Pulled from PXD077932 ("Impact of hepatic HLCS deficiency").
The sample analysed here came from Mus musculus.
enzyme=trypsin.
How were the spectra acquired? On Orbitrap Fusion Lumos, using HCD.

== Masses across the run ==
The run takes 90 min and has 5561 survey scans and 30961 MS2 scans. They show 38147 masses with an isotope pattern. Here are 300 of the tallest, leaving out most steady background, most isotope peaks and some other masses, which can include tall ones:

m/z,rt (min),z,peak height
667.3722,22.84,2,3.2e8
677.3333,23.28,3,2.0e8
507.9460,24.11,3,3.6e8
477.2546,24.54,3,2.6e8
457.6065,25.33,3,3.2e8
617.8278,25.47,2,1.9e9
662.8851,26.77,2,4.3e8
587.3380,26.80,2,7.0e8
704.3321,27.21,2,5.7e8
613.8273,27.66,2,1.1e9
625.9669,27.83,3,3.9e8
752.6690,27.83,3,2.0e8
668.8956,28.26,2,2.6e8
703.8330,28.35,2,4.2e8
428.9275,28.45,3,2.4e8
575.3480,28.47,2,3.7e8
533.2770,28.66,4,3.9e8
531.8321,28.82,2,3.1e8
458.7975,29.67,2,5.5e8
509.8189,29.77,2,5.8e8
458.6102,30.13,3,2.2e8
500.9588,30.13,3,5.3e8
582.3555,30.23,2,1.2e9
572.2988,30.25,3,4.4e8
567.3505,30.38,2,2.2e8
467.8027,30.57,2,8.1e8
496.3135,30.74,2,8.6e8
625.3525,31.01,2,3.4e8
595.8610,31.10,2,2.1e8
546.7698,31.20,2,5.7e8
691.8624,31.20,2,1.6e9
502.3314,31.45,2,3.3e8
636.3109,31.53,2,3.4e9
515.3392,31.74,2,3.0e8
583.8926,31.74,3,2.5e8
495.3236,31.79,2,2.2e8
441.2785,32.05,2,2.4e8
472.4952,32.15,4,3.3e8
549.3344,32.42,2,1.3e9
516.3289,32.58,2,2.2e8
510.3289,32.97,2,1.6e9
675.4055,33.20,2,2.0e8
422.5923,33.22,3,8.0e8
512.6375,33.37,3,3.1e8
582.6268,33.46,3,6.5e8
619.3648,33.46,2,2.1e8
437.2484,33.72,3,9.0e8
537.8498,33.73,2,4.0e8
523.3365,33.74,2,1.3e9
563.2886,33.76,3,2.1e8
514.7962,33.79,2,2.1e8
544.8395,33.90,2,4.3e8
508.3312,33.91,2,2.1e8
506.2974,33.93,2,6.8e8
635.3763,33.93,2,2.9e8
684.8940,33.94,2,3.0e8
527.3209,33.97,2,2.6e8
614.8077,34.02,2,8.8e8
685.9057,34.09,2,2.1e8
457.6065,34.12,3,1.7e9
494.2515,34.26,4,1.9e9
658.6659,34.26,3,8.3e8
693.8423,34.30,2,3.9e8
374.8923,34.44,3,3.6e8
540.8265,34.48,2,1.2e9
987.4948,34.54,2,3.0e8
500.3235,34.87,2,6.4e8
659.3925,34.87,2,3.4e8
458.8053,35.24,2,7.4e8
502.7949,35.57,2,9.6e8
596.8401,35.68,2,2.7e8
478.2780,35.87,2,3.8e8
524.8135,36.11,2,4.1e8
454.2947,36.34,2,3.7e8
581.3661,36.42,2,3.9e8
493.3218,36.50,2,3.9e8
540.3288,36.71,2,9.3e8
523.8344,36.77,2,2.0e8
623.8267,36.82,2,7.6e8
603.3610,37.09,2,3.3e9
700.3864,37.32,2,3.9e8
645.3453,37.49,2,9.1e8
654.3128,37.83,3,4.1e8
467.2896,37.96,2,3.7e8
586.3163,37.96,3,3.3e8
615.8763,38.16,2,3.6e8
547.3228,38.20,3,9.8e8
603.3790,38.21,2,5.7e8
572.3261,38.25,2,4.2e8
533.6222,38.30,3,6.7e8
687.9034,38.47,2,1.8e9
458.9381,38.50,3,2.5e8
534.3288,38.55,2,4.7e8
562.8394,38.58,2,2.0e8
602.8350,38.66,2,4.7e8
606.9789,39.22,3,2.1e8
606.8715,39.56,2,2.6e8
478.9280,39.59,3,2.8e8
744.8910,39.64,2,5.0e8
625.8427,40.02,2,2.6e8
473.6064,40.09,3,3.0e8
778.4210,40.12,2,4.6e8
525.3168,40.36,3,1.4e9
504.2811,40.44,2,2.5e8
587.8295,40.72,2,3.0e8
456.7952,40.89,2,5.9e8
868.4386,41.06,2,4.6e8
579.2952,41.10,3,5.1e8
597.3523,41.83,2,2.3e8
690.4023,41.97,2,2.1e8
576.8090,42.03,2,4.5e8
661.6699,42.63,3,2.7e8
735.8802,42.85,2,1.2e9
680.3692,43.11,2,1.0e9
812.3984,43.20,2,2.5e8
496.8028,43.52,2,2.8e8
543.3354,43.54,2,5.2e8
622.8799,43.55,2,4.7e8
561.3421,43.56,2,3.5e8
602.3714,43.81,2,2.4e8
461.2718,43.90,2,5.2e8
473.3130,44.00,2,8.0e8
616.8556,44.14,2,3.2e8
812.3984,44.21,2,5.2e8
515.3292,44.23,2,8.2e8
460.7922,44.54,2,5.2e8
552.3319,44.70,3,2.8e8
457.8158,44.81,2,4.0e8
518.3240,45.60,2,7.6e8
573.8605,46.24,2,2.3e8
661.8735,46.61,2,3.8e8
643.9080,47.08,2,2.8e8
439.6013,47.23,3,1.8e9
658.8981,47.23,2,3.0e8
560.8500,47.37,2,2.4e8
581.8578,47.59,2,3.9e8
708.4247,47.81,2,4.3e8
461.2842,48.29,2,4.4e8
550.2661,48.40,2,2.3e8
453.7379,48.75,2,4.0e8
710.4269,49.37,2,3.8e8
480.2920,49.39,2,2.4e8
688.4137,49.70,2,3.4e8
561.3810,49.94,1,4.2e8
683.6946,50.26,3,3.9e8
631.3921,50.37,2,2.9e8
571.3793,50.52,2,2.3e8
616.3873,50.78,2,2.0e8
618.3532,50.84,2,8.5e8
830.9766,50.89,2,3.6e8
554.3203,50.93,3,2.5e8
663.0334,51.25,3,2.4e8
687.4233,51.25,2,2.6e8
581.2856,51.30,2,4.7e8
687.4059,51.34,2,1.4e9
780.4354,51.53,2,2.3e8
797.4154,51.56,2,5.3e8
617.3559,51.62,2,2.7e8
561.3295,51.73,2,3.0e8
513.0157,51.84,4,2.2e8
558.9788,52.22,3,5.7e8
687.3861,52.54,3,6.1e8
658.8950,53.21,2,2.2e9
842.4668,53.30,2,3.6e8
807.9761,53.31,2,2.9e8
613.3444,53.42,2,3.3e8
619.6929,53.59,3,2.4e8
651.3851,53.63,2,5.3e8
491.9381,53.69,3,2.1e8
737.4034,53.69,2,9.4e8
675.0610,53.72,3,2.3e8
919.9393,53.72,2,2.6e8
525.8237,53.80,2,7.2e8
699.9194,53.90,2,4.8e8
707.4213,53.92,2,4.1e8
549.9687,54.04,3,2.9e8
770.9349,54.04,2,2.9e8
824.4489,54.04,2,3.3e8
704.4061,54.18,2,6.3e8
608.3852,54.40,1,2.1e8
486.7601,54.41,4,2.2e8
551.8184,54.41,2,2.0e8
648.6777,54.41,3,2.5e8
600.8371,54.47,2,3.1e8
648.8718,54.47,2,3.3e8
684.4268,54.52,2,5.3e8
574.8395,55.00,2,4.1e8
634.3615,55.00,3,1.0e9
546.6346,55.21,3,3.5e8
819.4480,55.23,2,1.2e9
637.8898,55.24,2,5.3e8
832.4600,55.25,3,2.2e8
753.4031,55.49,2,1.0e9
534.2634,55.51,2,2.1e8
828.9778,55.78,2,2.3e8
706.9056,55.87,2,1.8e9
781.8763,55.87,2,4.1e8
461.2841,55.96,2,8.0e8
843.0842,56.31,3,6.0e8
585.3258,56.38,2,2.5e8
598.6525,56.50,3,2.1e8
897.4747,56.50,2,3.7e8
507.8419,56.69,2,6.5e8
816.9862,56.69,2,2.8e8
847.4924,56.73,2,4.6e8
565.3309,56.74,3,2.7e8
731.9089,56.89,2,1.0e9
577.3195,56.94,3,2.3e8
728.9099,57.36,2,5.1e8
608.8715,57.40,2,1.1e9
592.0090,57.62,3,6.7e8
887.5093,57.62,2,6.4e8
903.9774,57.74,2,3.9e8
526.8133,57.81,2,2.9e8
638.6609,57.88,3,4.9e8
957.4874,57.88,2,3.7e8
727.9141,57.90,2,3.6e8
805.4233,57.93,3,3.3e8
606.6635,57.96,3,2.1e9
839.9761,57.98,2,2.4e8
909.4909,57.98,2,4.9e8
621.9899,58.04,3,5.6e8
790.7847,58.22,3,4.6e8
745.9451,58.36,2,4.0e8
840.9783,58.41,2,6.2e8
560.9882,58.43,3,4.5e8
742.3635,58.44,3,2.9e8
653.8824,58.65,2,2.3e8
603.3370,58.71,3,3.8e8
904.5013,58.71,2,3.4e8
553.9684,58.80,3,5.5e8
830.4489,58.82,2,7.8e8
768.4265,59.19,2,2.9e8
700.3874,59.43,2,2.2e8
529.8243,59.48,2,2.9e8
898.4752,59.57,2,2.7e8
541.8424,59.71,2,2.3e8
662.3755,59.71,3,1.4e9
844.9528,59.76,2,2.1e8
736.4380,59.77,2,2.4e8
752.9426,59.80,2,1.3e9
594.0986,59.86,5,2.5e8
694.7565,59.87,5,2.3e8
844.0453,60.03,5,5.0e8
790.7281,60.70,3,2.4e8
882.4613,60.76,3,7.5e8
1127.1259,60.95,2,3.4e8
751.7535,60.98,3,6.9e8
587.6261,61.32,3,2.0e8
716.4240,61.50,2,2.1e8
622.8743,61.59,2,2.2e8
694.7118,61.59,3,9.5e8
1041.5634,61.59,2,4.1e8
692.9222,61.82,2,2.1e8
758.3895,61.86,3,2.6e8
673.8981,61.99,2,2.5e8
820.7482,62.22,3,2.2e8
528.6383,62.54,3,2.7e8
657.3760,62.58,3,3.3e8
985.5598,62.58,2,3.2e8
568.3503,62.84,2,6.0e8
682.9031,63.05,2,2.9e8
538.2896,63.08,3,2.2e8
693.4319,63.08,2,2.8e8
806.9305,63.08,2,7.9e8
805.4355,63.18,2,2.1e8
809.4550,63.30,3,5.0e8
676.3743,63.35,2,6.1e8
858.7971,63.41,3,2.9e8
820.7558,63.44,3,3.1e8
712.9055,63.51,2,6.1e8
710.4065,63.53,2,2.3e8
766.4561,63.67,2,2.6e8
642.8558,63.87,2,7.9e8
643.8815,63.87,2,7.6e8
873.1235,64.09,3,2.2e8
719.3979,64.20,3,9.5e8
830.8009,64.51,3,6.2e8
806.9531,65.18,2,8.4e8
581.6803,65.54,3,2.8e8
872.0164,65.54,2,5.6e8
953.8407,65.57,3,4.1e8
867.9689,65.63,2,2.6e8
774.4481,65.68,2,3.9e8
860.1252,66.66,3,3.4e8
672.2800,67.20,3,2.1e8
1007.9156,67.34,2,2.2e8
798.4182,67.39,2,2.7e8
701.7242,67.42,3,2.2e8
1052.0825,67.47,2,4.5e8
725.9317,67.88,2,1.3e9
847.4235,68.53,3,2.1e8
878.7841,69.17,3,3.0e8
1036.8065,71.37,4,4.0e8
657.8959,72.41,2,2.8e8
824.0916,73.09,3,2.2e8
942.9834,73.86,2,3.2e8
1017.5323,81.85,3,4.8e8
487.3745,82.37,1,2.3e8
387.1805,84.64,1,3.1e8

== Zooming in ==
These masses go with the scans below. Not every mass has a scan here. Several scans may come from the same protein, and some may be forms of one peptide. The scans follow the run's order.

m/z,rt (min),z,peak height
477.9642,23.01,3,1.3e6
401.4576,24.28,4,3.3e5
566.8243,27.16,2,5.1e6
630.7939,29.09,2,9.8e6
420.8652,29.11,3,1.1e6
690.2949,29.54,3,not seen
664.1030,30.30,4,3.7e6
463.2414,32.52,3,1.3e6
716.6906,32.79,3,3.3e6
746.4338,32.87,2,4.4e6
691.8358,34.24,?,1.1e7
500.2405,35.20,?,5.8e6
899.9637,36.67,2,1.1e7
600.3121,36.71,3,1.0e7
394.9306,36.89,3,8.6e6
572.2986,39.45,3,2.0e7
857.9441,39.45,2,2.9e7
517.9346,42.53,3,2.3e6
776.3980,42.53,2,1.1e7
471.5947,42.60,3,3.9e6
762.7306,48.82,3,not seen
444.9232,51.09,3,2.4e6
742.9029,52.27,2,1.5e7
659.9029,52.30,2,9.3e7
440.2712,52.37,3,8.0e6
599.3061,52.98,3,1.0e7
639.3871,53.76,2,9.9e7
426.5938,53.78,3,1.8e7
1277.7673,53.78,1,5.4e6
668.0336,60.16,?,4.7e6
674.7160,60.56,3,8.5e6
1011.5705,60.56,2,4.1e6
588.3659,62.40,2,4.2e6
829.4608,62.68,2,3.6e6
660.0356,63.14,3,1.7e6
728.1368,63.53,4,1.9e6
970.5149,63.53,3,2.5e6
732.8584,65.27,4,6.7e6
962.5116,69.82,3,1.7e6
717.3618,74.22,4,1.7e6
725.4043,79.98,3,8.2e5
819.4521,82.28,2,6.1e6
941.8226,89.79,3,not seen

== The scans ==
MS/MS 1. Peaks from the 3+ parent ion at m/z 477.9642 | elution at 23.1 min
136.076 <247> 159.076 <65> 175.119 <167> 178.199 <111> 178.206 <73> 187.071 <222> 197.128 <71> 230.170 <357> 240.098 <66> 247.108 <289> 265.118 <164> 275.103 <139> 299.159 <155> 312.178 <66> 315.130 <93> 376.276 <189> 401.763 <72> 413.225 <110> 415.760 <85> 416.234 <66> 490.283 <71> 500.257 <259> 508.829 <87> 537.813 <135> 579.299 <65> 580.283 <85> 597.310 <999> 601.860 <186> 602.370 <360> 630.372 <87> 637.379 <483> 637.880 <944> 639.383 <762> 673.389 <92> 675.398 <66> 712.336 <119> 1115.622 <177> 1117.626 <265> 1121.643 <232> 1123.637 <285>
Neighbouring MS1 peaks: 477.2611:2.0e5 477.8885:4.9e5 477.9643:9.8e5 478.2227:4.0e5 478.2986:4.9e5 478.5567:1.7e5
Proposed sequence: (+229.16)-GEGK(+229.16)PEK(+229.16)
Certainty: 90%
Marked peaks: 376.28 y1; 602.37 y3; 508.83 y5 2+; 416.23 b2; 415.76 b4 2+; 230.17 cleaved tag

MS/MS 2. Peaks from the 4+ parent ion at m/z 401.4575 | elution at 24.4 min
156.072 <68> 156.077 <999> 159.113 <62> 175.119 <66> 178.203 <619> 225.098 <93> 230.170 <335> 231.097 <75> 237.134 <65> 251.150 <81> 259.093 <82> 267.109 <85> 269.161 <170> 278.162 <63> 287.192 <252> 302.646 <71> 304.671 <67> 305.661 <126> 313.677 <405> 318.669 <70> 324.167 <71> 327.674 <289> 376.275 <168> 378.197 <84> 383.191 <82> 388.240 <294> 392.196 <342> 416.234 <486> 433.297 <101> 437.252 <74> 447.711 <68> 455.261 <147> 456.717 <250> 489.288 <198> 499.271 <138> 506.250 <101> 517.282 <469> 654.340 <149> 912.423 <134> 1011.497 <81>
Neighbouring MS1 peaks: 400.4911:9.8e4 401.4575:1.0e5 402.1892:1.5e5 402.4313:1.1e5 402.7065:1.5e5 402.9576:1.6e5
Proposed sequence: (+229.16)-GETHEEVHSVLH
Certainty: 99%
Marked peaks: 156.08 y1; 269.16 y2; 455.26 y4; 287.19 b1; 416.23 b2; 517.28 b3; 654.34 b4; 327.67 b4 2+; 392.20 b5 2+; 912.42 b6; 456.72 b6 2+; 1011.50 b7; 506.25 b7 2+; 251.15 y2-H2O; 437.25 y4-H2O; 499.27 b3-H2O; 318.67 b4-H2O 2+; 383.19 b5-H2O 2+; 447.71 b6-H2O 2+; 388.24 a2; 489.29 a3; 225.10 int HS; 231.10 int ET; 237.13 int VH; 259.09 int EE; 267.11 int HE; 324.17 int VHS; 230.17 cleaved tag

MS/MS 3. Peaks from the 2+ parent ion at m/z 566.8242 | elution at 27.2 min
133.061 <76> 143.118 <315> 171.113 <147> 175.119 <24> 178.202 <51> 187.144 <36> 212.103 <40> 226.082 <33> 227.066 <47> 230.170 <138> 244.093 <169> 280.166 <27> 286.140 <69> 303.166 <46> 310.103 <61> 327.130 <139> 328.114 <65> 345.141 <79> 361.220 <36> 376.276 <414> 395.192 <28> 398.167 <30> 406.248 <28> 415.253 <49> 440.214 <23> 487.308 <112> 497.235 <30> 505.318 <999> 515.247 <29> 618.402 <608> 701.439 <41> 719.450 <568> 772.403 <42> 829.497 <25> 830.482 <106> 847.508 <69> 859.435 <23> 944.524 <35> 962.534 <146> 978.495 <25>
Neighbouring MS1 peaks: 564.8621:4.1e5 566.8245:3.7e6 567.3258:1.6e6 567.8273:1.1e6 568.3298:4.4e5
Proposed sequence: AVDQTIEK(+229.16)
Certainty: 99%
Marked peaks: 376.28 y1; 505.32 y2; 618.40 y3; 719.45 y4; 847.51 y5; 962.53 y6; 171.11 b2; 286.14 b3; 515.25 b5; 487.31 y2-H2O; 701.44 y4-H2O; 829.50 y5-H2O; 830.48 y5-NH3; 415.25 y5-H2O 2+; 944.52 y6-H2O; 497.24 b5-H2O; 143.12 a2; 244.09 int DQ; 327.13 int DQT-H2O; 345.14 int DQT; 230.17 cleaved tag

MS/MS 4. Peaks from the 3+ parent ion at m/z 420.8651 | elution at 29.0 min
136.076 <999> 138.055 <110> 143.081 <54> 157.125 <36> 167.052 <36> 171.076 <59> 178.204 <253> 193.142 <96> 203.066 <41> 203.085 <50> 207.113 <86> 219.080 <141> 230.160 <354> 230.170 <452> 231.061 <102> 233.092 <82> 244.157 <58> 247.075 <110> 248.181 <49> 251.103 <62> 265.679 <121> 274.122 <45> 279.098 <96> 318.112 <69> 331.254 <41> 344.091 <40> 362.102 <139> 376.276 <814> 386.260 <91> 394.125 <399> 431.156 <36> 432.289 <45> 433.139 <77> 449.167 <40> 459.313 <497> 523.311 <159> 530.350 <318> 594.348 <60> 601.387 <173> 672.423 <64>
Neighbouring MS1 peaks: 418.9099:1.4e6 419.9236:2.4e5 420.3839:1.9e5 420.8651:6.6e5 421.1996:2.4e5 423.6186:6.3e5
Proposed sequence: YDDMAAAM(+15.99)K(+229.16)
Certainty: 99%
Marked peaks: 376.28 y1; 523.31 y2; 594.35 y3; 279.10 b2; 394.13 b3; 459.31 y2-CH4SO; 530.35 y3-CH4SO; 601.39 y4-CH4SO; 672.42 y5-CH4SO; 251.10 a2; 274.12 int MAA; 318.11 int DMA; 362.10 int DDM; 433.14 int DDMA; 136.08 imm Y; 230.17 cleaved tag

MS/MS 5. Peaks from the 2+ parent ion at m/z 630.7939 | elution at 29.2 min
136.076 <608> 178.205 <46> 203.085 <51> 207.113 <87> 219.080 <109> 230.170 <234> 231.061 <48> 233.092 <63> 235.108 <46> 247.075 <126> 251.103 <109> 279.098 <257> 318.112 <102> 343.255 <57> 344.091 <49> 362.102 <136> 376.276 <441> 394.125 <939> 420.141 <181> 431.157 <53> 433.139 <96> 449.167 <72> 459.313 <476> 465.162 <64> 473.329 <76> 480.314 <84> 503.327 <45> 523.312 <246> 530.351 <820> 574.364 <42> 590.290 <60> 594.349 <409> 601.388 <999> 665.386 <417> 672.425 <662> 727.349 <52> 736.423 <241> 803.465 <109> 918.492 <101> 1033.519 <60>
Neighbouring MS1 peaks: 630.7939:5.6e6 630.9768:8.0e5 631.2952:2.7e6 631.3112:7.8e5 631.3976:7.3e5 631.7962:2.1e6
The same neutral mass as scan 4, in a different charge state and at about the same time. Shared peaks include scan 4's b2, b3, y1, y2 and y3.
Proposed sequence: YDDMAAAM(+15.99)K(+229.16)
Certainty: 99%
Marked peaks: 376.28 y1; 523.31 y2; 594.35 y3; 665.39 y4; 736.42 y5; 279.10 b2; 394.13 b3; 459.31 y2-CH4SO; 530.35 y3-CH4SO; 601.39 y4-CH4SO; 672.43 y5-CH4SO; 803.47 y6-CH4SO; 918.49 y7-CH4SO; 1033.52 y8-CH4SO; 251.10 a2; 203.09 int MA; 219.08 int AM(+15.99); 231.06 int DD; 247.08 int DM; 318.11 int DMA; 362.10 int DDM; 433.14 int DDMA; 136.08 imm Y; 230.17 cleaved tag

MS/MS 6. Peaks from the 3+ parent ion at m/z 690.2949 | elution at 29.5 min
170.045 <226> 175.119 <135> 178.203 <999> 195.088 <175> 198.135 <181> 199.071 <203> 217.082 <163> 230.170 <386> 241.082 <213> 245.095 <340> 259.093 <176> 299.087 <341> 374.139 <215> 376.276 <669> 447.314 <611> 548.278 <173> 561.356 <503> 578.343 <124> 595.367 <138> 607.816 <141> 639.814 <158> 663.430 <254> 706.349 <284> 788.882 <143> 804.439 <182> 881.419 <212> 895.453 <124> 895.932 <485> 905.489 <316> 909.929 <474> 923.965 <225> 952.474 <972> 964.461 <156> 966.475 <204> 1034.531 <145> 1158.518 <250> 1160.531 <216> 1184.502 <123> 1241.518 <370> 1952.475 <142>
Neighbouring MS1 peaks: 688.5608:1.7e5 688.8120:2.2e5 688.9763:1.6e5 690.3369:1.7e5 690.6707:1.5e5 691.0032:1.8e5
Proposed sequence: not identified

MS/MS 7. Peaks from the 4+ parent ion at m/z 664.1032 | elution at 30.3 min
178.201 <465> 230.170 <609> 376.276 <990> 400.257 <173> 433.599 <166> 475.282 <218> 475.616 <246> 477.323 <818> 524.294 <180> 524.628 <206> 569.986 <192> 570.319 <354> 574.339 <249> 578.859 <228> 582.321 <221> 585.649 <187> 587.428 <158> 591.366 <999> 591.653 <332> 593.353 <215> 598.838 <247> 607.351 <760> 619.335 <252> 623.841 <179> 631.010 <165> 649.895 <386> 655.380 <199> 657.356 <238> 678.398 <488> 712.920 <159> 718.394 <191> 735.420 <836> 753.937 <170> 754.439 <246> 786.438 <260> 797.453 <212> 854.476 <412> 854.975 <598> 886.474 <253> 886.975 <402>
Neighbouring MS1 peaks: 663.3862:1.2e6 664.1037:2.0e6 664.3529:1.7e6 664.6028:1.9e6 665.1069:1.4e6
Proposed sequence: (+229.16)-K(+229.16)PDREEIPM(+15.99)SNM(+15.99)GSNTK(+229.16)
Certainty: 99%
Marked peaks: 376.28 y1; 477.32 y2; 591.37 y3; 678.40 y4; 735.42 y5; 587.43 b1; 400.26 b3 2+; 607.35 b6 2+; 475.28 b8 3+; 524.29 b9 3+; 886.47 b11 2+; 574.34 y3-NH3; 718.39 y5-NH3; 598.84 b6-NH3 2+; 655.38 b7-NH3 2+; 230.17 cleaved tag; 475.62 b8 3+ isotope; 524.63 b9 3+ isotope; 886.98 b11 2+ isotope

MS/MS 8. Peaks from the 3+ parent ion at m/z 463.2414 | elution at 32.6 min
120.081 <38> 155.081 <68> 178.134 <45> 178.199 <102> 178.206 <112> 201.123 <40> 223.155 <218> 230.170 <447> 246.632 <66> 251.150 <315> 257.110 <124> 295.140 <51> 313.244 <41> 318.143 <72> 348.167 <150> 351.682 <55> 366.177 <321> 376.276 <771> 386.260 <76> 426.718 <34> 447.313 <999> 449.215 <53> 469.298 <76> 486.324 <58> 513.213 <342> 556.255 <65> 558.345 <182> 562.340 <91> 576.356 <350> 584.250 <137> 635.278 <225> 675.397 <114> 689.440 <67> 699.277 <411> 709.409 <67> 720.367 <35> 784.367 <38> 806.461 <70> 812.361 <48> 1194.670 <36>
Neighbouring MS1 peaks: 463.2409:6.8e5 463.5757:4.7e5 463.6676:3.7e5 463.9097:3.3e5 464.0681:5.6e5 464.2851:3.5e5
Proposed sequence: HLDM(+15.99)ADLEAK(+229.16)
Certainty: 99%
Marked peaks: 376.28 y1; 447.31 y2; 576.36 y3; 689.44 y4; 251.15 b2; 366.18 b3; 513.21 b4; 257.11 b4 2+; 584.25 b5; 699.28 b6; 812.36 b7; 558.35 y3-H2O; 348.17 b3-H2O; 449.22 b4-CH4SO; 635.28 b6-CH4SO; 223.16 a2; 556.26 a5; 784.37 a7; 230.17 cleaved tag

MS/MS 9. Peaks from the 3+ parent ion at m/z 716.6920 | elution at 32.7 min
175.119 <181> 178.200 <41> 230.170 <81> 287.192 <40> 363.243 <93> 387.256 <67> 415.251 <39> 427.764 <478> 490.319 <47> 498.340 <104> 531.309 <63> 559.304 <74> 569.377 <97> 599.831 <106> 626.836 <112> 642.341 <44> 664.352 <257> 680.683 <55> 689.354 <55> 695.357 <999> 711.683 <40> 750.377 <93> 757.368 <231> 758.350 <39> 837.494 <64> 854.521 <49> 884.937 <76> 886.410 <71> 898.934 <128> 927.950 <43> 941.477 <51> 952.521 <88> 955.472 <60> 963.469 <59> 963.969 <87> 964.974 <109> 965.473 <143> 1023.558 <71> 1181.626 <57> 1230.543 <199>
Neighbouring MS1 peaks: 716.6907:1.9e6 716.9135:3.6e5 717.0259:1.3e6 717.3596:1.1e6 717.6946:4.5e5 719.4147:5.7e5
Proposed sequence: (+229.16)-GQGSM(+15.99)DEGTADERAPLIR
Certainty: 99%
Marked peaks: 175.12 y1; 498.34 y4; 569.38 y5; 363.24 y6 2+; 854.52 y7; 427.76 y7 2+; 599.83 y11 2+; 664.35 y12 2+; 287.19 b1; 415.25 b2; 559.30 b4; 837.49 y7-NH3; 952.52 y8-NH3; 1023.56 y9-NH3; 1181.63 y11-NH3; 642.34 b5-CH4SO; 757.37 b6-CH4SO; 886.41 b7-CH4SO; 1230.54 b11-CH4SO; 387.26 a2; 531.31 a4; 695.36 precursor-CH4SO 3+; 230.17 cleaved tag

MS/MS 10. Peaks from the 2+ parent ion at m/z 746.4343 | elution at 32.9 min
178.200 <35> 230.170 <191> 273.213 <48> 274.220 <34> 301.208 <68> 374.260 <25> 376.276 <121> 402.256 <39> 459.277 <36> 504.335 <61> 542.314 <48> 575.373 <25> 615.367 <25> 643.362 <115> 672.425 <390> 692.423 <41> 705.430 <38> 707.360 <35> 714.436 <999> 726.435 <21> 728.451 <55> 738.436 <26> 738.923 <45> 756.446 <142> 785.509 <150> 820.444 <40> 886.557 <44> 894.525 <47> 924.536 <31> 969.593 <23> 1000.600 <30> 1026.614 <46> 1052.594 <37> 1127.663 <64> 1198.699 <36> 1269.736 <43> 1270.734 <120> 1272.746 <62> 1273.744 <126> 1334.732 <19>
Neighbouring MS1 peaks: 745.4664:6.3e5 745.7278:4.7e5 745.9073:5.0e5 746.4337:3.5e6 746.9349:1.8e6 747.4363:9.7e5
Proposed sequence: (+229.16)-ATGM(+15.99)TLPAQK(+229.16)
Certainty: 99%
Marked peaks: 376.28 y1; 504.34 y2; 575.37 y3; 672.43 y4; 785.51 y5; 886.56 y6; 301.21 b1; 402.26 b2; 459.28 b3; 707.36 b5; 820.44 b6; 969.59 y7-CH4SO; 1026.61 y8-CH4SO; 1127.66 y9-CH4SO; 542.31 b4-CH4SO; 643.36 b5-CH4SO; 756.45 b6-CH4SO; 924.54 b8-CH4SO; 1052.59 b9-CH4SO; 273.21 a1; 374.26 a2; 714.44 precursor-CH4SO 2+; 230.17 cleaved tag

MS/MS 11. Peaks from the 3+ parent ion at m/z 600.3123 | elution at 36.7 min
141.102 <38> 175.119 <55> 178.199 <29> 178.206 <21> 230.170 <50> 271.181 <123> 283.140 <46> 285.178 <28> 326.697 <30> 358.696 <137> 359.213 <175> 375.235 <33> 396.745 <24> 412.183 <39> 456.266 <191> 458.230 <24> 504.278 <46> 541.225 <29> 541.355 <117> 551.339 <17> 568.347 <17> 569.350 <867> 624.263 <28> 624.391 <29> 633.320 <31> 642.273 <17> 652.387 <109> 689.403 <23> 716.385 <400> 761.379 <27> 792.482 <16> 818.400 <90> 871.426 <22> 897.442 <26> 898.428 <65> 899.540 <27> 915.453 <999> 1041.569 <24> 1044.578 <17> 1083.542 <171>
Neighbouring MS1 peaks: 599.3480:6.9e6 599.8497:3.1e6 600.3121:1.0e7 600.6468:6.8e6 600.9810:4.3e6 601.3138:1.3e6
Proposed sequence: (+229.16)-EPIM(+15.99)PAPGQEETVR
Certainty: 99%
Marked peaks: 175.12 y1; 375.24 y3; 504.28 y4; 633.32 y5; 761.38 y6; 818.40 y7; 915.45 y8; 458.23 y8 2+; 1083.54 y10; 359.21 b1; 456.27 b2; 569.35 b3; 716.39 b4; 897.44 y8-H2O; 898.43 y8-NH3; 551.34 b3-H2O; 652.39 b4-CH4SO; 541.36 a3; 283.14 int PGQ; 412.18 int PGQE; 541.23 int PGQEE; 642.27 int PGQEET; 230.17 cleaved tag

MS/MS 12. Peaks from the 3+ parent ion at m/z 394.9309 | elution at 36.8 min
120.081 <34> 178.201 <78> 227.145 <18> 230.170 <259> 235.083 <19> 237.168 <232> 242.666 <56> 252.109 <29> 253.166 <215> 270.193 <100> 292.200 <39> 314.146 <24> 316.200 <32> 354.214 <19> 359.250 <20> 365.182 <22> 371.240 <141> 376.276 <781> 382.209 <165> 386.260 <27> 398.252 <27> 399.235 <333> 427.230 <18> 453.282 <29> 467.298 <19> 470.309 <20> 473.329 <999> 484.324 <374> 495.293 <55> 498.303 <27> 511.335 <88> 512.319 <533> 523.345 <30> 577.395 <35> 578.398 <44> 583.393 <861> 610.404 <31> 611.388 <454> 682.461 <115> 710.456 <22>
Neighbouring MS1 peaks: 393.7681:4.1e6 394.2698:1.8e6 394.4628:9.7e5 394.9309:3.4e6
Proposed sequence: LRELVVPK(+229.16)
Certainty: 99%
Marked peaks: 376.28 y1; 473.33 y2; 237.17 y2 2+; 270.19 b2; 399.24 b3; 512.32 b4; 611.39 b5; 710.46 b6; 359.25 y1-NH3; 253.17 b2-NH3; 382.21 b3-NH3; 495.29 b4-NH3; 371.24 a3; 484.32 a4; 583.39 a5; 682.46 a6; 498.30 int RELV; 230.17 cleaved tag

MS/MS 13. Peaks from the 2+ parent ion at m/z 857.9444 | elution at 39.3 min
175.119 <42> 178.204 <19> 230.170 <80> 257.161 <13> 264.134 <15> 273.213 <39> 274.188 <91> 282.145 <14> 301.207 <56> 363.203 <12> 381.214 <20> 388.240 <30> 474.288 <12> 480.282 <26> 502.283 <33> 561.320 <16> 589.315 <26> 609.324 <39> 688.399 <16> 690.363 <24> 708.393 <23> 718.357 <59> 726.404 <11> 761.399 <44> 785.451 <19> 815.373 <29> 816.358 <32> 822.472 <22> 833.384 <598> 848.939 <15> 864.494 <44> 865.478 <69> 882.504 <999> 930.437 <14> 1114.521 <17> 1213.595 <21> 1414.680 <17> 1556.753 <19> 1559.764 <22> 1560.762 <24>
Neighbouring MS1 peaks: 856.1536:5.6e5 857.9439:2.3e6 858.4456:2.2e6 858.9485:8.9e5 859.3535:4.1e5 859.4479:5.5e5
Proposed sequence: (+229.16)-ASNSEDPPSVVEVR
Certainty: 99%
Marked peaks: 175.12 y1; 274.19 y2; 688.40 y6; 785.45 y7; 882.50 y8; 1414.68 y13; 301.21 b1; 388.24 b2; 502.28 b3; 589.32 b4; 718.36 b5; 833.38 b6; 930.44 b7; 1114.52 b9; 1213.60 b10; 257.16 y2-NH3; 864.49 y8-H2O; 865.48 y8-NH3; 815.37 b6-H2O; 816.36 b6-NH3; 273.21 a1; 474.29 a3; 561.32 a4; 690.36 a5; 848.94 precursor-H2O 2+; 264.13 int PPS-H2O; 282.15 int PPS; 381.21 int PPSV; 480.28 int PPSVV; 609.32 int PPSVVE; 230.17 cleaved tag

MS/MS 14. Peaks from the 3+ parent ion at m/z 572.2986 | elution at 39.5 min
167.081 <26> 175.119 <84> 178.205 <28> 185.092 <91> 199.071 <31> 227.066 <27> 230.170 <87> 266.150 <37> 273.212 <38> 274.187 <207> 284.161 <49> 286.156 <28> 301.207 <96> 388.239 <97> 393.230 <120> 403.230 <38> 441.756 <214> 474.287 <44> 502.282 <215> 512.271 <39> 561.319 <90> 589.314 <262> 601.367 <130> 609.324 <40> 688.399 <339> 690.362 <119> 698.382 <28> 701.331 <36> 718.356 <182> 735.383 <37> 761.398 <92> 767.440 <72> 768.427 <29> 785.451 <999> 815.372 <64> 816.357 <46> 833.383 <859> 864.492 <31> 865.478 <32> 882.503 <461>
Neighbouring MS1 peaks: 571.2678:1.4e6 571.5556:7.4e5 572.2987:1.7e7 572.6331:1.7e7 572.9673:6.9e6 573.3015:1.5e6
Same neutral mass as scan 13, at another charge and at about the same time. Shared peaks include scan 13's b4, b5, b6, y1, y2, y6, y7 and y8.
Proposed sequence: (+229.16)-ASNSEDPPSVVEVR
Certainty: 99%
Marked peaks: 175.12 y1; 274.19 y2; 403.23 y3; 601.37 y5; 688.40 y6; 785.45 y7; 393.23 y7 2+; 882.50 y8; 441.76 y8 2+; 301.21 b1; 388.24 b2; 502.28 b3; 589.31 b4; 718.36 b5; 833.38 b6; 767.44 y7-H2O; 768.43 y7-NH3; 864.49 y8-H2O; 865.48 y8-NH3; 701.33 b5-NH3; 815.37 b6-H2O; 816.36 b6-NH3; 273.21 a1; 474.29 a3; 561.32 a4; 690.36 a5; 167.08 int PS-H2O; 185.09 int PS; 266.15 int PSV-H2O; 284.16 int PSV; 512.27 int PSVVE; 609.32 int PPSVVE; 230.17 cleaved tag

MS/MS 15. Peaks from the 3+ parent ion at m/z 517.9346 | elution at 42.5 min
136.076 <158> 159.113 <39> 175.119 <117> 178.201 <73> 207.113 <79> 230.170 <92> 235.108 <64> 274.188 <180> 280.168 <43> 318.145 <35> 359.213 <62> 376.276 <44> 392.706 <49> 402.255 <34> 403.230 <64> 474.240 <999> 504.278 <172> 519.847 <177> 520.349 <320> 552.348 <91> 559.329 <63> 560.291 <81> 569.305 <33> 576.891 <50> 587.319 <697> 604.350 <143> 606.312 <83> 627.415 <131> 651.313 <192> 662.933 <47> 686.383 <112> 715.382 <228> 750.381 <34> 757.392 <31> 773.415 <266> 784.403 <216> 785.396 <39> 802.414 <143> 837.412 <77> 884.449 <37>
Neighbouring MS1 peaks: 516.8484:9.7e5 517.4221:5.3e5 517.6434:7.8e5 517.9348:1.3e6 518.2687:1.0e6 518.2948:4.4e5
Proposed sequence: (+229.16)-EDIQSVM(+15.99)TEVR
Certainty: 99%
Marked peaks: 175.12 y1; 274.19 y2; 403.23 y3; 504.28 y4; 651.31 y5; 750.38 y6; 837.41 y7; 359.21 b1; 474.24 b2; 587.32 b3; 715.38 b4; 802.41 b5; 686.38 y6-CH4SO; 773.42 y7-CH4SO; 784.40 b5-H2O; 884.45 b6-NH3; 559.33 a3; 230.17 cleaved tag

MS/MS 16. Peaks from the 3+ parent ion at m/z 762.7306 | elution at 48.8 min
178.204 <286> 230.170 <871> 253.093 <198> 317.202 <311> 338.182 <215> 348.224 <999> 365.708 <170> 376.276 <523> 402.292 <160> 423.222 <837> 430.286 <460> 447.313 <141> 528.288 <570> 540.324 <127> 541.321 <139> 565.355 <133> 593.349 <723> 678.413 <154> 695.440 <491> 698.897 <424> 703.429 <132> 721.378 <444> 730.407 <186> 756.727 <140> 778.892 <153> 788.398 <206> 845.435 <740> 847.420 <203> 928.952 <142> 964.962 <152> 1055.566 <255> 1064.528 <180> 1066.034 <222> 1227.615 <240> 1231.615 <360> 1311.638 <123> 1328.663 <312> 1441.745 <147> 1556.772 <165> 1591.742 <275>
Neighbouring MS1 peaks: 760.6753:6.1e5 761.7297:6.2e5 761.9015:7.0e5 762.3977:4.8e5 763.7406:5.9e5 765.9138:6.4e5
Proposed sequence: (+229.16)-SLYHDITGDTSGDYRK(+229.16)
Certainty: 99%
Marked peaks: 376.28 y1; 695.44 y3; 348.22 y3 2+; 1055.57 y7; 528.29 y7 2+; 1227.62 y9; 1328.66 y10; 1441.75 y11; 721.38 y11 2+; 1556.77 y12; 778.89 y12 2+; 847.42 y13 2+; 928.95 y14 2+; 317.20 b1; 430.29 b2; 593.35 b3; 730.41 b4; 365.71 b4 2+; 845.44 b5; 423.22 b5 2+; 1231.62 b9; 1591.74 b13; 678.41 y3-NH3; 1311.64 y10-NH3; 402.29 a2; 565.36 a3; 756.73 precursor-H2O 3+; 253.09 int HD; 230.17 cleaved tag

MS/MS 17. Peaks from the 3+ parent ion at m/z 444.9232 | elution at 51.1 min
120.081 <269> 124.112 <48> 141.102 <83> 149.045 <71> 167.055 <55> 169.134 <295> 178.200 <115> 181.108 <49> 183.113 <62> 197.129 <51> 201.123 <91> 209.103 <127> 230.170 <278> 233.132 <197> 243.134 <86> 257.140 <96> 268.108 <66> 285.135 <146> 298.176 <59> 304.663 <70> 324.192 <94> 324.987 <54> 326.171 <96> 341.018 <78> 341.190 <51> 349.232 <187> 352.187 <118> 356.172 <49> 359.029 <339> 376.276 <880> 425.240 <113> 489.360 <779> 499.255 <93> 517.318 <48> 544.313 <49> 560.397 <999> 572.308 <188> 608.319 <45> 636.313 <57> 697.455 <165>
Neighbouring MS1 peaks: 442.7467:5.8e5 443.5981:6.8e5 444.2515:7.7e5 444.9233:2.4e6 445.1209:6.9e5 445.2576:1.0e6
Proposed sequence: M(+15.99)LEVFHAIK(+229.16)
Certainty: 98%
Marked peaks: 376.28 y1; 489.36 y2; 560.40 y3; 697.46 y4; 349.23 y4 2+; 636.31 b5; 197.13 b2-CH4SO; 326.17 b3-CH4SO; 425.24 b4-CH4SO; 572.31 b5-CH4SO; 233.13 a2; 181.11 int HA-CO; 209.10 int HA; 243.13 int LE; 257.14 int FH-CO; 285.14 int FH; 356.17 int FHA; 120.08 imm F; 230.17 cleaved tag

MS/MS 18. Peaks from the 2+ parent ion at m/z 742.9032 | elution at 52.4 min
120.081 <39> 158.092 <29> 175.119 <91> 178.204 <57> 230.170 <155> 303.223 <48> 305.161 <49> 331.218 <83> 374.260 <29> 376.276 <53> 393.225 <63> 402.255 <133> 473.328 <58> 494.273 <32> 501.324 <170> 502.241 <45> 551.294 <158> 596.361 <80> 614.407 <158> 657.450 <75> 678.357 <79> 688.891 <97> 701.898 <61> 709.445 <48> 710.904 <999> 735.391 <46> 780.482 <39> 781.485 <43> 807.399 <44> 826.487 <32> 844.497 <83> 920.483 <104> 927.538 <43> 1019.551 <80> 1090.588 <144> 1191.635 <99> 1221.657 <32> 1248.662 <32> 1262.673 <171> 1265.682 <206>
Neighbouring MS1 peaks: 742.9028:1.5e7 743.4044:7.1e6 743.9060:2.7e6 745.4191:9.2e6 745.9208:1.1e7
Proposed sequence: (+229.16)-TAVLETM(+15.99)TAFR
Certainty: 99%
Marked peaks: 175.12 y1; 393.23 y3; 494.27 y4; 331.22 b1; 402.26 b2; 501.32 b3; 614.41 b4; 844.50 b6; 158.09 y1-NH3; 305.16 y2-NH3; 678.36 y6-CH4SO; 807.40 y7-CH4SO; 920.48 y8-CH4SO; 1019.55 y9-CH4SO; 1090.59 y10-CH4SO; 826.49 b6-H2O; 927.54 b7-CH4SO; 303.22 a1; 374.26 a2; 473.33 a3; 710.90 precursor-CH4SO 2+; 120.08 imm F; 230.17 cleaved tag

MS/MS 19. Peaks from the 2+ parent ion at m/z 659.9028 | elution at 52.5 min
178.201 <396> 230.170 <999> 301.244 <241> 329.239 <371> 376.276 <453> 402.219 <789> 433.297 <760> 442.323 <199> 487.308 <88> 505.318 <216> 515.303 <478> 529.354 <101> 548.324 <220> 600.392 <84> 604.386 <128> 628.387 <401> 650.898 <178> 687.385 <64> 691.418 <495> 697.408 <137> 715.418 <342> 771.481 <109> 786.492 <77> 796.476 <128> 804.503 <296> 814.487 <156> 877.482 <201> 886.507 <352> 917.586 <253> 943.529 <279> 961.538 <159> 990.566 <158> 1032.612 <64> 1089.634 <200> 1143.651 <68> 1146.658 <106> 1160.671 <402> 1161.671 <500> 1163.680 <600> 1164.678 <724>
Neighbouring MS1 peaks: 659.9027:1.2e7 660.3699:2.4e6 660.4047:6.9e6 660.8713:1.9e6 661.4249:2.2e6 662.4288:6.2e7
Proposed sequence: (+229.16)-GDIISVEK(+229.16)
Certainty: 99%
Marked peaks: 376.28 y1; 505.32 y2; 604.39 y3; 691.42 y4; 804.50 y5; 917.59 y6; 1032.61 y7; 402.22 b2; 515.30 b3; 628.39 b4; 715.42 b5; 814.49 b6; 943.53 b7; 786.49 y5-H2O; 697.41 b5-H2O; 796.48 b6-H2O; 487.31 a3; 600.39 a4; 650.90 precursor-H2O 2+; 230.17 cleaved tag

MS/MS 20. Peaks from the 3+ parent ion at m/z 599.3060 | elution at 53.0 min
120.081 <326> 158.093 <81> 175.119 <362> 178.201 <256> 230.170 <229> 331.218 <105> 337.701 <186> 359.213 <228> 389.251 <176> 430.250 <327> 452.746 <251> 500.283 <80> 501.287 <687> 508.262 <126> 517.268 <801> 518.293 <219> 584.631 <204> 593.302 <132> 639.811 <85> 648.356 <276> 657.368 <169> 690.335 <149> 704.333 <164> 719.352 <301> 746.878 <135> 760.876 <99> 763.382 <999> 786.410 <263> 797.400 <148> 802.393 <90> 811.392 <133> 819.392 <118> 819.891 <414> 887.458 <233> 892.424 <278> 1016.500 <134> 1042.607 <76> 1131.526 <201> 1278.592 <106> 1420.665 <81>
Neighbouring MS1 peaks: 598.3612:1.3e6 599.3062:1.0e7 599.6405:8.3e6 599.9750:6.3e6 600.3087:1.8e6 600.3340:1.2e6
Proposed sequence: (+229.16)-EAAFDETERELTR
Certainty: 99%
Marked peaks: 175.12 y1; 389.25 y3; 518.29 y4; 337.70 y5 2+; 452.75 y7 2+; 517.27 y8 2+; 719.35 y12 2+; 359.21 b1; 430.25 b2; 501.29 b3; 648.36 b4; 763.38 b5; 892.42 b6; 639.81 b9 2+; 704.33 b10 2+; 760.88 b11 2+; 811.39 b12 2+; 158.09 y1-NH3; 500.28 y4-H2O; 657.37 y5-NH3; 786.41 y6-NH3; 887.46 y7-NH3; 1016.50 y8-NH3; 508.26 y8-H2O 2+; 1131.53 y9-NH3; 1420.67 y12-NH3; 802.39 b12-H2O 2+; 331.22 a1; 593.30 precursor-H2O 3+; 120.08 imm F; 230.17 cleaved tag

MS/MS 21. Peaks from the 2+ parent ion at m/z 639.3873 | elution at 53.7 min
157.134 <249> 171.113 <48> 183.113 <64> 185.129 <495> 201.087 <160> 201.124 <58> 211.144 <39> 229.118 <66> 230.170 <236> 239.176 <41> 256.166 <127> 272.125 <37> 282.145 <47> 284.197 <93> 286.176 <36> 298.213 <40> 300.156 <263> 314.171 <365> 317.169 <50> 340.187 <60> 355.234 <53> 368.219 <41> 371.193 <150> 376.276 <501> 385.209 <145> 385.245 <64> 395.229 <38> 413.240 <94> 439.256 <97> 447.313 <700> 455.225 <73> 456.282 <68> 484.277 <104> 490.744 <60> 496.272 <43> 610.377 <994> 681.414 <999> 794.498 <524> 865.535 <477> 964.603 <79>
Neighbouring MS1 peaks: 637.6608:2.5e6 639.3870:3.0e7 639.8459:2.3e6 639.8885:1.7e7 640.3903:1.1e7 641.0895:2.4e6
Proposed sequence: LAEVALAYAK(+229.16)
Certainty: 99%
Marked peaks: 376.28 y1; 447.31 y2; 610.38 y3; 681.41 y4; 794.50 y5; 865.54 y6; 964.60 y7; 185.13 b2; 314.17 b3; 413.24 b4; 484.28 b5; 395.23 b4-H2O; 157.13 a2; 286.18 a3; 385.25 a4; 456.28 a5; 171.11 int VA; 201.09 int AE; 201.12 int EV-CO; 229.12 int EV; 256.17 int ALA; 282.15 int AEV-H2O; 284.20 int VAL; 300.16 int AEV; 355.23 int VALA; 371.19 int AEVA; 230.17 cleaved tag

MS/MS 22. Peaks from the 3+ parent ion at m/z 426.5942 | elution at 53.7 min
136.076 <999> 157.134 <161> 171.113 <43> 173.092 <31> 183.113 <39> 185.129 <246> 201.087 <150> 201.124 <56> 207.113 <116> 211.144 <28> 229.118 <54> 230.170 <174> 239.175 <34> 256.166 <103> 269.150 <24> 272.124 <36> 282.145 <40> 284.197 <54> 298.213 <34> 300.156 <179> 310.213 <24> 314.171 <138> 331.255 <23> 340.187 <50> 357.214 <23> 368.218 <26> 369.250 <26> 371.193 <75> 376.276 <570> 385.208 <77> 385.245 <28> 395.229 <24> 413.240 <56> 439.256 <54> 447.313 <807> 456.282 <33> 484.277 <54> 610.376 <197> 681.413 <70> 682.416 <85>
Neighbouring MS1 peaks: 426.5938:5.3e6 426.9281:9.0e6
The same neutral mass as scan 21, at another charge and at about the same time. Shared peaks include scan 21's b2, b3, b4, b5, y1, y2, y3 and y4.
Proposed sequence: LAEVALAYAK(+229.16)
Certainty: 99%
Marked peaks: 376.28 y1; 447.31 y2; 610.38 y3; 681.41 y4; 185.13 b2; 314.17 b3; 413.24 b4; 484.28 b5; 395.23 b4-H2O; 157.13 a2; 385.25 a4; 456.28 a5; 171.11 int VA; 173.09 int AE-CO; 201.09 int AE; 201.12 int EV-CO; 229.12 int EV; 256.17 int ALA; 282.15 int AEV-H2O; 284.20 int VAL; 300.16 int AEV; 371.19 int AEVA; 136.08 imm Y; 230.17 cleaved tag

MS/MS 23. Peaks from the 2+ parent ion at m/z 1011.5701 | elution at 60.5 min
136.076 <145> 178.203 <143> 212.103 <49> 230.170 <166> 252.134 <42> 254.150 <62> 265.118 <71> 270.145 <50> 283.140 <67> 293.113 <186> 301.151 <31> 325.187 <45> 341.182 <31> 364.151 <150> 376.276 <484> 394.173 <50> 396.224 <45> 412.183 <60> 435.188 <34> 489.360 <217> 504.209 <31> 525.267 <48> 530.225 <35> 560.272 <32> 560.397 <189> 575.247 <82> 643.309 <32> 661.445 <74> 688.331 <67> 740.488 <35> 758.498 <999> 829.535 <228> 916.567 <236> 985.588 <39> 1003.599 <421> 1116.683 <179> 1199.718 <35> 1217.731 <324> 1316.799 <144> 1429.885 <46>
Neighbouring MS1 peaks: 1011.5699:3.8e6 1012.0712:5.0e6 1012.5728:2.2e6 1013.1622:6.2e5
Proposed sequence: YEAAGTLVTLSSAPTAIK(+229.16)
Certainty: 99%
Marked peaks: 376.28 y1; 489.36 y2; 560.40 y3; 661.45 y4; 758.50 y5; 829.54 y6; 916.57 y7; 1003.60 y8; 1116.68 y9; 1217.73 y10; 1316.80 y11; 1429.89 y12; 293.11 b2; 364.15 b3; 435.19 b4; 740.49 y5-H2O; 985.59 y8-H2O; 1199.72 y10-H2O; 575.25 b6-H2O; 688.33 b7-H2O; 265.12 a2; 252.13 int APT-H2O; 270.15 int APT; 301.15 int AAGT; 341.18 int APTA; 136.08 imm Y; 230.17 cleaved tag

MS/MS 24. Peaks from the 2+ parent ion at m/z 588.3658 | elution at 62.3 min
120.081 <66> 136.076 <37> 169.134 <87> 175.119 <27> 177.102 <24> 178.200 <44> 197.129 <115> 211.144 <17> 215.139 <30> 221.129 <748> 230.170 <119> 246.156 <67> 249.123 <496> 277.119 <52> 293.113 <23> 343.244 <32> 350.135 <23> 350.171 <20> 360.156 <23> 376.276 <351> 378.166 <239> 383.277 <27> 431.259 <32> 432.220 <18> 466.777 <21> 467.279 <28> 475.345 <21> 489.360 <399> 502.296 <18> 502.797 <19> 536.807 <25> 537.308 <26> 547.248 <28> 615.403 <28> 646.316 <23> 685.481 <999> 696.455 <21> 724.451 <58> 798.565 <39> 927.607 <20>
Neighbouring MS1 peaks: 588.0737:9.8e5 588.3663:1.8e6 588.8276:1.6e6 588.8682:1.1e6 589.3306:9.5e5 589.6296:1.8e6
Proposed sequence: TFEIPVIK(+229.16)
Certainty: 98%
Marked peaks: 376.28 y1; 489.36 y2; 685.48 y4; 343.24 y4 2+; 798.57 y5; 927.61 y6; 249.12 b2; 378.17 b3; 360.16 b3-H2O; 221.13 a2; 350.17 a3; 169.13 int PV-CO; 197.13 int PV; 211.14 int IP; 277.12 int FE; 120.08 imm F; 230.17 cleaved tag

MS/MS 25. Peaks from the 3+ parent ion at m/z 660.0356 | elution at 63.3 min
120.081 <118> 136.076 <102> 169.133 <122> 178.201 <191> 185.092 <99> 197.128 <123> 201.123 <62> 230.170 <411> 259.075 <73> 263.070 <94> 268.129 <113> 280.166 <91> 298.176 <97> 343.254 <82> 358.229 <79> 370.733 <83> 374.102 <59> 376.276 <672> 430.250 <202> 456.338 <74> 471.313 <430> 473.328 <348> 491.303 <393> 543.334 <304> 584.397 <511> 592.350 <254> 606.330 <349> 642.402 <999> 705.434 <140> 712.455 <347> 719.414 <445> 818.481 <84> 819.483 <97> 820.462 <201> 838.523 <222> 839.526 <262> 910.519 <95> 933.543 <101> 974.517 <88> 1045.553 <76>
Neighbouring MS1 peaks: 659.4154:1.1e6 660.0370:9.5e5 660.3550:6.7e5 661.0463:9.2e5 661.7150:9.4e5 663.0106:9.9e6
Proposed sequence: (+229.16)-GALLQM(+15.99)DAIDLTDK(+229.16)
Certainty: 99%
Marked peaks: 376.28 y1; 491.30 y2; 592.35 y3; 705.43 y4; 820.46 y5; 933.54 y6; 358.23 b2; 471.31 b3; 584.40 b4; 712.46 b5; 974.52 b7; 1045.55 b8; 910.52 b7-CH4SO; 230.17 cleaved tag

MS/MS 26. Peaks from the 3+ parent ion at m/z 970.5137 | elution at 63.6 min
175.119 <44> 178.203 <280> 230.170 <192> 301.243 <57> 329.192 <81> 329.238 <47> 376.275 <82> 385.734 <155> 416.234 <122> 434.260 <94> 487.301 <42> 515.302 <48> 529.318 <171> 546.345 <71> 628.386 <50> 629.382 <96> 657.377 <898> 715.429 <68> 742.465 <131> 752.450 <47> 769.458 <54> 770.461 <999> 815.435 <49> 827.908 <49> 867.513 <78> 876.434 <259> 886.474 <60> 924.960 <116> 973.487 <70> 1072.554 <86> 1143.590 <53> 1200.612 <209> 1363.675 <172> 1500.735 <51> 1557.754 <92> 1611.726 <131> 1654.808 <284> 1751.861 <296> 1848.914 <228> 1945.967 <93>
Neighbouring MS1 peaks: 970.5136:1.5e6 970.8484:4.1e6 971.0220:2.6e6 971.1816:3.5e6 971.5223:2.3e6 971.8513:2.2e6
Proposed sequence: (+229.16)-GELQLPPPPPPGHYGAWAAQELQAR
Certainty: 99%
Marked peaks: 175.12 y1; 487.30 y4; 815.44 y7; 886.47 y8; 1072.55 y9; 1143.59 y10; 1200.61 y11; 1363.68 y12; 1500.74 y13; 1557.75 y14; 1654.81 y15; 827.91 y15 2+; 1751.86 y16; 876.43 y16 2+; 1848.91 y17; 924.96 y17 2+; 1945.97 y18; 973.49 y18 2+; 416.23 b2; 529.32 b3; 657.38 b4; 770.46 b5; 867.51 b6; 752.45 b5-H2O; 629.38 a4; 742.47 a5; 230.17 cleaved tag

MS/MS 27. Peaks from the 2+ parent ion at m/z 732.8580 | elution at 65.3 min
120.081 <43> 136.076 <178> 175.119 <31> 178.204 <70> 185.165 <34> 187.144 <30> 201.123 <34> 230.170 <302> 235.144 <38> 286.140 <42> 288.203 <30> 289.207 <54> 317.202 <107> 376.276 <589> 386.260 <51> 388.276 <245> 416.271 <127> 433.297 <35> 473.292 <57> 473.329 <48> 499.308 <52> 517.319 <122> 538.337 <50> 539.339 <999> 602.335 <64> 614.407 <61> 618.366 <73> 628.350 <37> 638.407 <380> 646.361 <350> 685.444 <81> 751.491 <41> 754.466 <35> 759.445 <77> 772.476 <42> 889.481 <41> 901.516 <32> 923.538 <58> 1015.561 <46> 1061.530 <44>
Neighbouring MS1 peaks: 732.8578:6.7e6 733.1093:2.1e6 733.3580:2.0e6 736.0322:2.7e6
Proposed sequence: no confident match

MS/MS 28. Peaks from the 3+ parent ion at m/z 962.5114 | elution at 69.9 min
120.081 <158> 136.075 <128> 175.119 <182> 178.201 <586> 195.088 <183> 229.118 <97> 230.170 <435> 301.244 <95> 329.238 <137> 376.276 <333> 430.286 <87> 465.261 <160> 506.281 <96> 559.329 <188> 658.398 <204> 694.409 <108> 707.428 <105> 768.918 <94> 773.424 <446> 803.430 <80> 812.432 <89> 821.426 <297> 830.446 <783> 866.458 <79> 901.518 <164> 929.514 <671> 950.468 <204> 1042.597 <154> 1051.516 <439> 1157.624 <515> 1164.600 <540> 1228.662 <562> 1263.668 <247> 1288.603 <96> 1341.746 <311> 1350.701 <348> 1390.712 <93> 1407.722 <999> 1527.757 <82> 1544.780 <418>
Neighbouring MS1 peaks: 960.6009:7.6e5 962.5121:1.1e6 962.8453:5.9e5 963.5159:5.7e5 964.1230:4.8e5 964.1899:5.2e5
Proposed sequence: (+229.16)-VTEVDGVLDALHGSVLTEGQYQAVR
Certainty: 99%
Marked peaks: 175.12 y1; 821.43 y7; 950.47 y8; 1051.52 y9; 1164.60 y10; 1263.67 y11; 1350.70 y12; 1407.72 y13; 1544.78 y14; 329.24 b1; 430.29 b2; 559.33 b3; 658.40 b4; 773.42 b5; 830.45 b6; 929.51 b7; 1042.60 b8; 1157.62 b9; 1228.66 b10; 1341.75 b11; 1527.76 y14-NH3; 812.43 b6-H2O; 301.24 a1; 901.52 a7; 195.09 int HG; 229.12 int EV; 136.08 imm Y; 230.17 cleaved tag

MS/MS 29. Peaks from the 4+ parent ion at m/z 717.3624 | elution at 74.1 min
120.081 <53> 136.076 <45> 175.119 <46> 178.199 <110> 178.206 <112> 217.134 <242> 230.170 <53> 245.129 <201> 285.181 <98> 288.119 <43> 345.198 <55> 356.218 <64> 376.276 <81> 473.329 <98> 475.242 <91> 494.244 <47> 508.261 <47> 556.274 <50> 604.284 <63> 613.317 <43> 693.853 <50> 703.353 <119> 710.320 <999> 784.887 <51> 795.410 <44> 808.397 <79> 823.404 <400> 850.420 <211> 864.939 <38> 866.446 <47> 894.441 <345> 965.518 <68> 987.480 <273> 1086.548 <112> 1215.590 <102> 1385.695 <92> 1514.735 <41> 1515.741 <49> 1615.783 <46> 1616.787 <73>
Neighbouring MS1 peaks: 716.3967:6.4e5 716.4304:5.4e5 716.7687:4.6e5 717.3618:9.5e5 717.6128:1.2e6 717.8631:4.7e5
Proposed sequence: (+229.16)-DYSDLAPFITEGLEVHFVEHYR
Certainty: 99%
Marked peaks: 175.12 y1; 475.24 y3; 604.28 y4; 703.35 y5; 850.42 y6; 987.48 y7; 494.24 y7 2+; 1086.55 y8; 1215.59 y9; 1385.70 y11; 1514.74 y12; 1615.78 y13; 808.40 y13 2+; 864.94 y14 2+; 345.20 b1; 508.26 b2; 710.32 b4; 823.40 b5; 894.44 b6; 795.41 a5; 866.45 a6; 217.13 int PF-CO; 245.13 int PF; 288.12 int TEG; 120.08 imm F; 136.08 imm Y; 230.17 cleaved tag; 1515.74 y12 isotope; 1616.79 y13 isotope

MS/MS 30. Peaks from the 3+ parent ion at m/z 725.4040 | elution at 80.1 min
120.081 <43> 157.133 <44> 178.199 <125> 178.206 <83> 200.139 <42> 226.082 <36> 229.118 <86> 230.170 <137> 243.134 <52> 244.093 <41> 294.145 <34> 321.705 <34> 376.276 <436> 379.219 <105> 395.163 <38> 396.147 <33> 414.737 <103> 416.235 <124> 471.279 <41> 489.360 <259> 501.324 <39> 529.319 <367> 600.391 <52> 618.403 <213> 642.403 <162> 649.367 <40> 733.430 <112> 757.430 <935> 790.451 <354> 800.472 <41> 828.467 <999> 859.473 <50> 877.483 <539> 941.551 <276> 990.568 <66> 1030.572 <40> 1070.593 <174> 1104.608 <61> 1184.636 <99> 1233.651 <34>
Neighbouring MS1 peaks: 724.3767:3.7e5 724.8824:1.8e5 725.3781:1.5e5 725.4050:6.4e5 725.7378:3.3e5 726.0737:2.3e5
Proposed sequence: (+229.16)-DAILDALENLSGDELK(+229.16)
Certainty: 99%
Marked peaks: 376.28 y1; 489.36 y2; 618.40 y3; 733.43 y4; 790.45 y5; 877.48 y6; 990.57 y7; 1104.61 y8; 1233.65 y9; 416.24 b2; 529.32 b3; 642.40 b4; 757.43 b5; 828.47 b6; 941.55 b7; 1070.59 b8; 1184.64 b9; 600.39 y3-H2O; 859.47 y6-H2O; 501.32 a3; 800.47 a6; 226.08 int EN-H2O; 229.12 int LD; 243.13 int LE; 244.09 int EN; 230.17 cleaved tag

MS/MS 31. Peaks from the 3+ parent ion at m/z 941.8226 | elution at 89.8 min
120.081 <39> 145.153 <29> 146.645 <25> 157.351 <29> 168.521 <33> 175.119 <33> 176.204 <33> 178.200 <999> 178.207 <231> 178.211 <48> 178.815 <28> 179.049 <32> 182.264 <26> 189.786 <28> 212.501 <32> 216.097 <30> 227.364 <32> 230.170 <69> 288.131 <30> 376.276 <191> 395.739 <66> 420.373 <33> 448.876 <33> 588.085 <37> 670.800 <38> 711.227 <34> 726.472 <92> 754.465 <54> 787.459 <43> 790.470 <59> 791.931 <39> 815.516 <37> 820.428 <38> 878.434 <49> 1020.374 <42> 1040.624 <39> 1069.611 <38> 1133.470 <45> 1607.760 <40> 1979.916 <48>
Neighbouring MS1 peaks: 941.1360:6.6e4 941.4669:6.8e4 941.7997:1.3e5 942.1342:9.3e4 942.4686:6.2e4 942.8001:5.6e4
Proposed sequence: unidentified

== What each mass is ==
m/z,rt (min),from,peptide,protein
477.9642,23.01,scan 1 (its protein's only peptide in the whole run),(+229.16)-GEGK(+229.16)PEK(+229.16),Tceal5 (rests on one peptide)
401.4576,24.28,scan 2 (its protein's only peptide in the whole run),(+229.16)-GETHEEVHSVLH,Serpind1 (rests on one peptide)
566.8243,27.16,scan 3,AVDQTIEK(+229.16),Scarb2
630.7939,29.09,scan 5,YDDMAAAM(+15.99)K(+229.16),Ywhab (or a close relative)
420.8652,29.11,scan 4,YDDMAAAM(+15.99)K(+229.16),Ywhab (or a close relative)
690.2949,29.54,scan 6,unlabelled,-
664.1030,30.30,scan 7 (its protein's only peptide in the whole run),(+229.16)-K(+229.16)PDREEIPM(+15.99)SNM(+15.99)GSNTK(+229.16),Ctnnd1 (rests on one peptide)
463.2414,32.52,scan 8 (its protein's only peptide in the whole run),HLDM(+15.99)ADLEAK(+229.16),Gcat (rests on one peptide)
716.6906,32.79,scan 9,(+229.16)-GQGSM(+15.99)DEGTADERAPLIR,Scarb2
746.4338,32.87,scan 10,(+229.16)-ATGM(+15.99)TLPAQK(+229.16),Rigi
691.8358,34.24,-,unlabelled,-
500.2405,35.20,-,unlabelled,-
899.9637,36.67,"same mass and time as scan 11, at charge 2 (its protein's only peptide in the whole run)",(+229.16)-EPIM(+15.99)PAPGQEETVR,Lpp (rests on one peptide)
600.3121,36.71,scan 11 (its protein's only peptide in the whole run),(+229.16)-EPIM(+15.99)PAPGQEETVR,Lpp (rests on one peptide)
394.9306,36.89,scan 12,LRELVVPK(+229.16),Lonp1
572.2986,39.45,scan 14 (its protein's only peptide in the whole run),(+229.16)-ASNSEDPPSVVEVR,Dpp7 (rests on one peptide)
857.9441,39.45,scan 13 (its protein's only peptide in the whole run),(+229.16)-ASNSEDPPSVVEVR,Dpp7 (rests on one peptide)
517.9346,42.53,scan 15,(+229.16)-EDIQSVM(+15.99)TEVR,Copb1
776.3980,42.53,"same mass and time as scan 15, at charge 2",(+229.16)-EDIQSVM(+15.99)TEVR,Copb1
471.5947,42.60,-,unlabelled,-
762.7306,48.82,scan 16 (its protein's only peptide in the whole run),(+229.16)-SLYHDITGDTSGDYRK(+229.16),Anxa11 (rests on one peptide)
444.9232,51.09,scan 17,M(+15.99)LEVFHAIK(+229.16),Copb1
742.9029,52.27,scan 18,(+229.16)-TAVLETM(+15.99)TAFR,Alad
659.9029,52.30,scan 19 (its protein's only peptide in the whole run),(+229.16)-GDIISVEK(+229.16),Ilkap (rests on one peptide)
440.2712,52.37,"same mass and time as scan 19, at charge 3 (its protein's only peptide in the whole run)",(+229.16)-GDIISVEK(+229.16),Ilkap (rests on one peptide)
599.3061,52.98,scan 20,(+229.16)-EAAFDETERELTR,Rigi
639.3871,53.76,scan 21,LAEVALAYAK(+229.16),Alad
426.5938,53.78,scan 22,LAEVALAYAK(+229.16),Alad
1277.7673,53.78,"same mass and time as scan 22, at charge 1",LAEVALAYAK(+229.16),Alad
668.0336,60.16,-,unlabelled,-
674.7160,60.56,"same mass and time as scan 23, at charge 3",YEAAGTLVTLSSAPTAIK(+229.16),Copb1
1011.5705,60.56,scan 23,YEAAGTLVTLSSAPTAIK(+229.16),Copb1
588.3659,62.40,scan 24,TFEIPVIK(+229.16),Rigi
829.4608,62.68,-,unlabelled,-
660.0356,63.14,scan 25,(+229.16)-GALLQM(+15.99)DAIDLTDK(+229.16),Pycard
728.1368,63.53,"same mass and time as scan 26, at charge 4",(+229.16)-GELQLPPPPPPGHYGAWAAQELQAR,Sf3b2
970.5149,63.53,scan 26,(+229.16)-GELQLPPPPPPGHYGAWAAQELQAR,Sf3b2
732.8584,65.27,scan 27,unlabelled,-
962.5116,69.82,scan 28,(+229.16)-VTEVDGVLDALHGSVLTEGQYQAVR,Pycard
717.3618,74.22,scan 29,(+229.16)-DYSDLAPFITEGLEVHFVEHYR,Lonp1
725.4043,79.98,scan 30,(+229.16)-DAILDALENLSGDELK(+229.16),Pycard
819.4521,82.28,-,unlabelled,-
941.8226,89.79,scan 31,unlabelled,-

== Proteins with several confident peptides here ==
- Scans 3 and 9: 2 peptides of Lysosome membrane protein 2 (Scarb2, O35114). These scans cover residues 32-39 and 460-477 of its 478 residues.
- Scans 10, 20 and 24: 3 peptides of Antiviral innate immune response receptor RIG-I (Rigi, Q6Q899). These scans cover residues 577-589, 671-680 and 882-889 of its 926 residues.
- Scans 12 and 29: 2 peptides of Lon protease homolog, mitochondrial (Lonp1, Q8CGK3). These scans cover residues 414-421 and 908-929 of its 949 residues.
- Scans 15, 17 and 23: 3 peptides of Coatomer subunit beta (Copb1, Q9JIF7). These scans cover residues 262-279, 442-450 and 470-480 of its 953 residues.
- Scans 18, 21 and 22: 2 peptides of Delta-aminolevulinic acid dehydratase (Alad, P10518). These scans cover residues 150-159 and 298-308 of its 330 residues.
- Scans 25, 28 and 30: 3 peptides of Apoptosis-associated speck-like protein containing a CARD (Pycard, Q9EPB4). These scans cover residues 6-21, 42-55 and 124-148 of its 193 residues.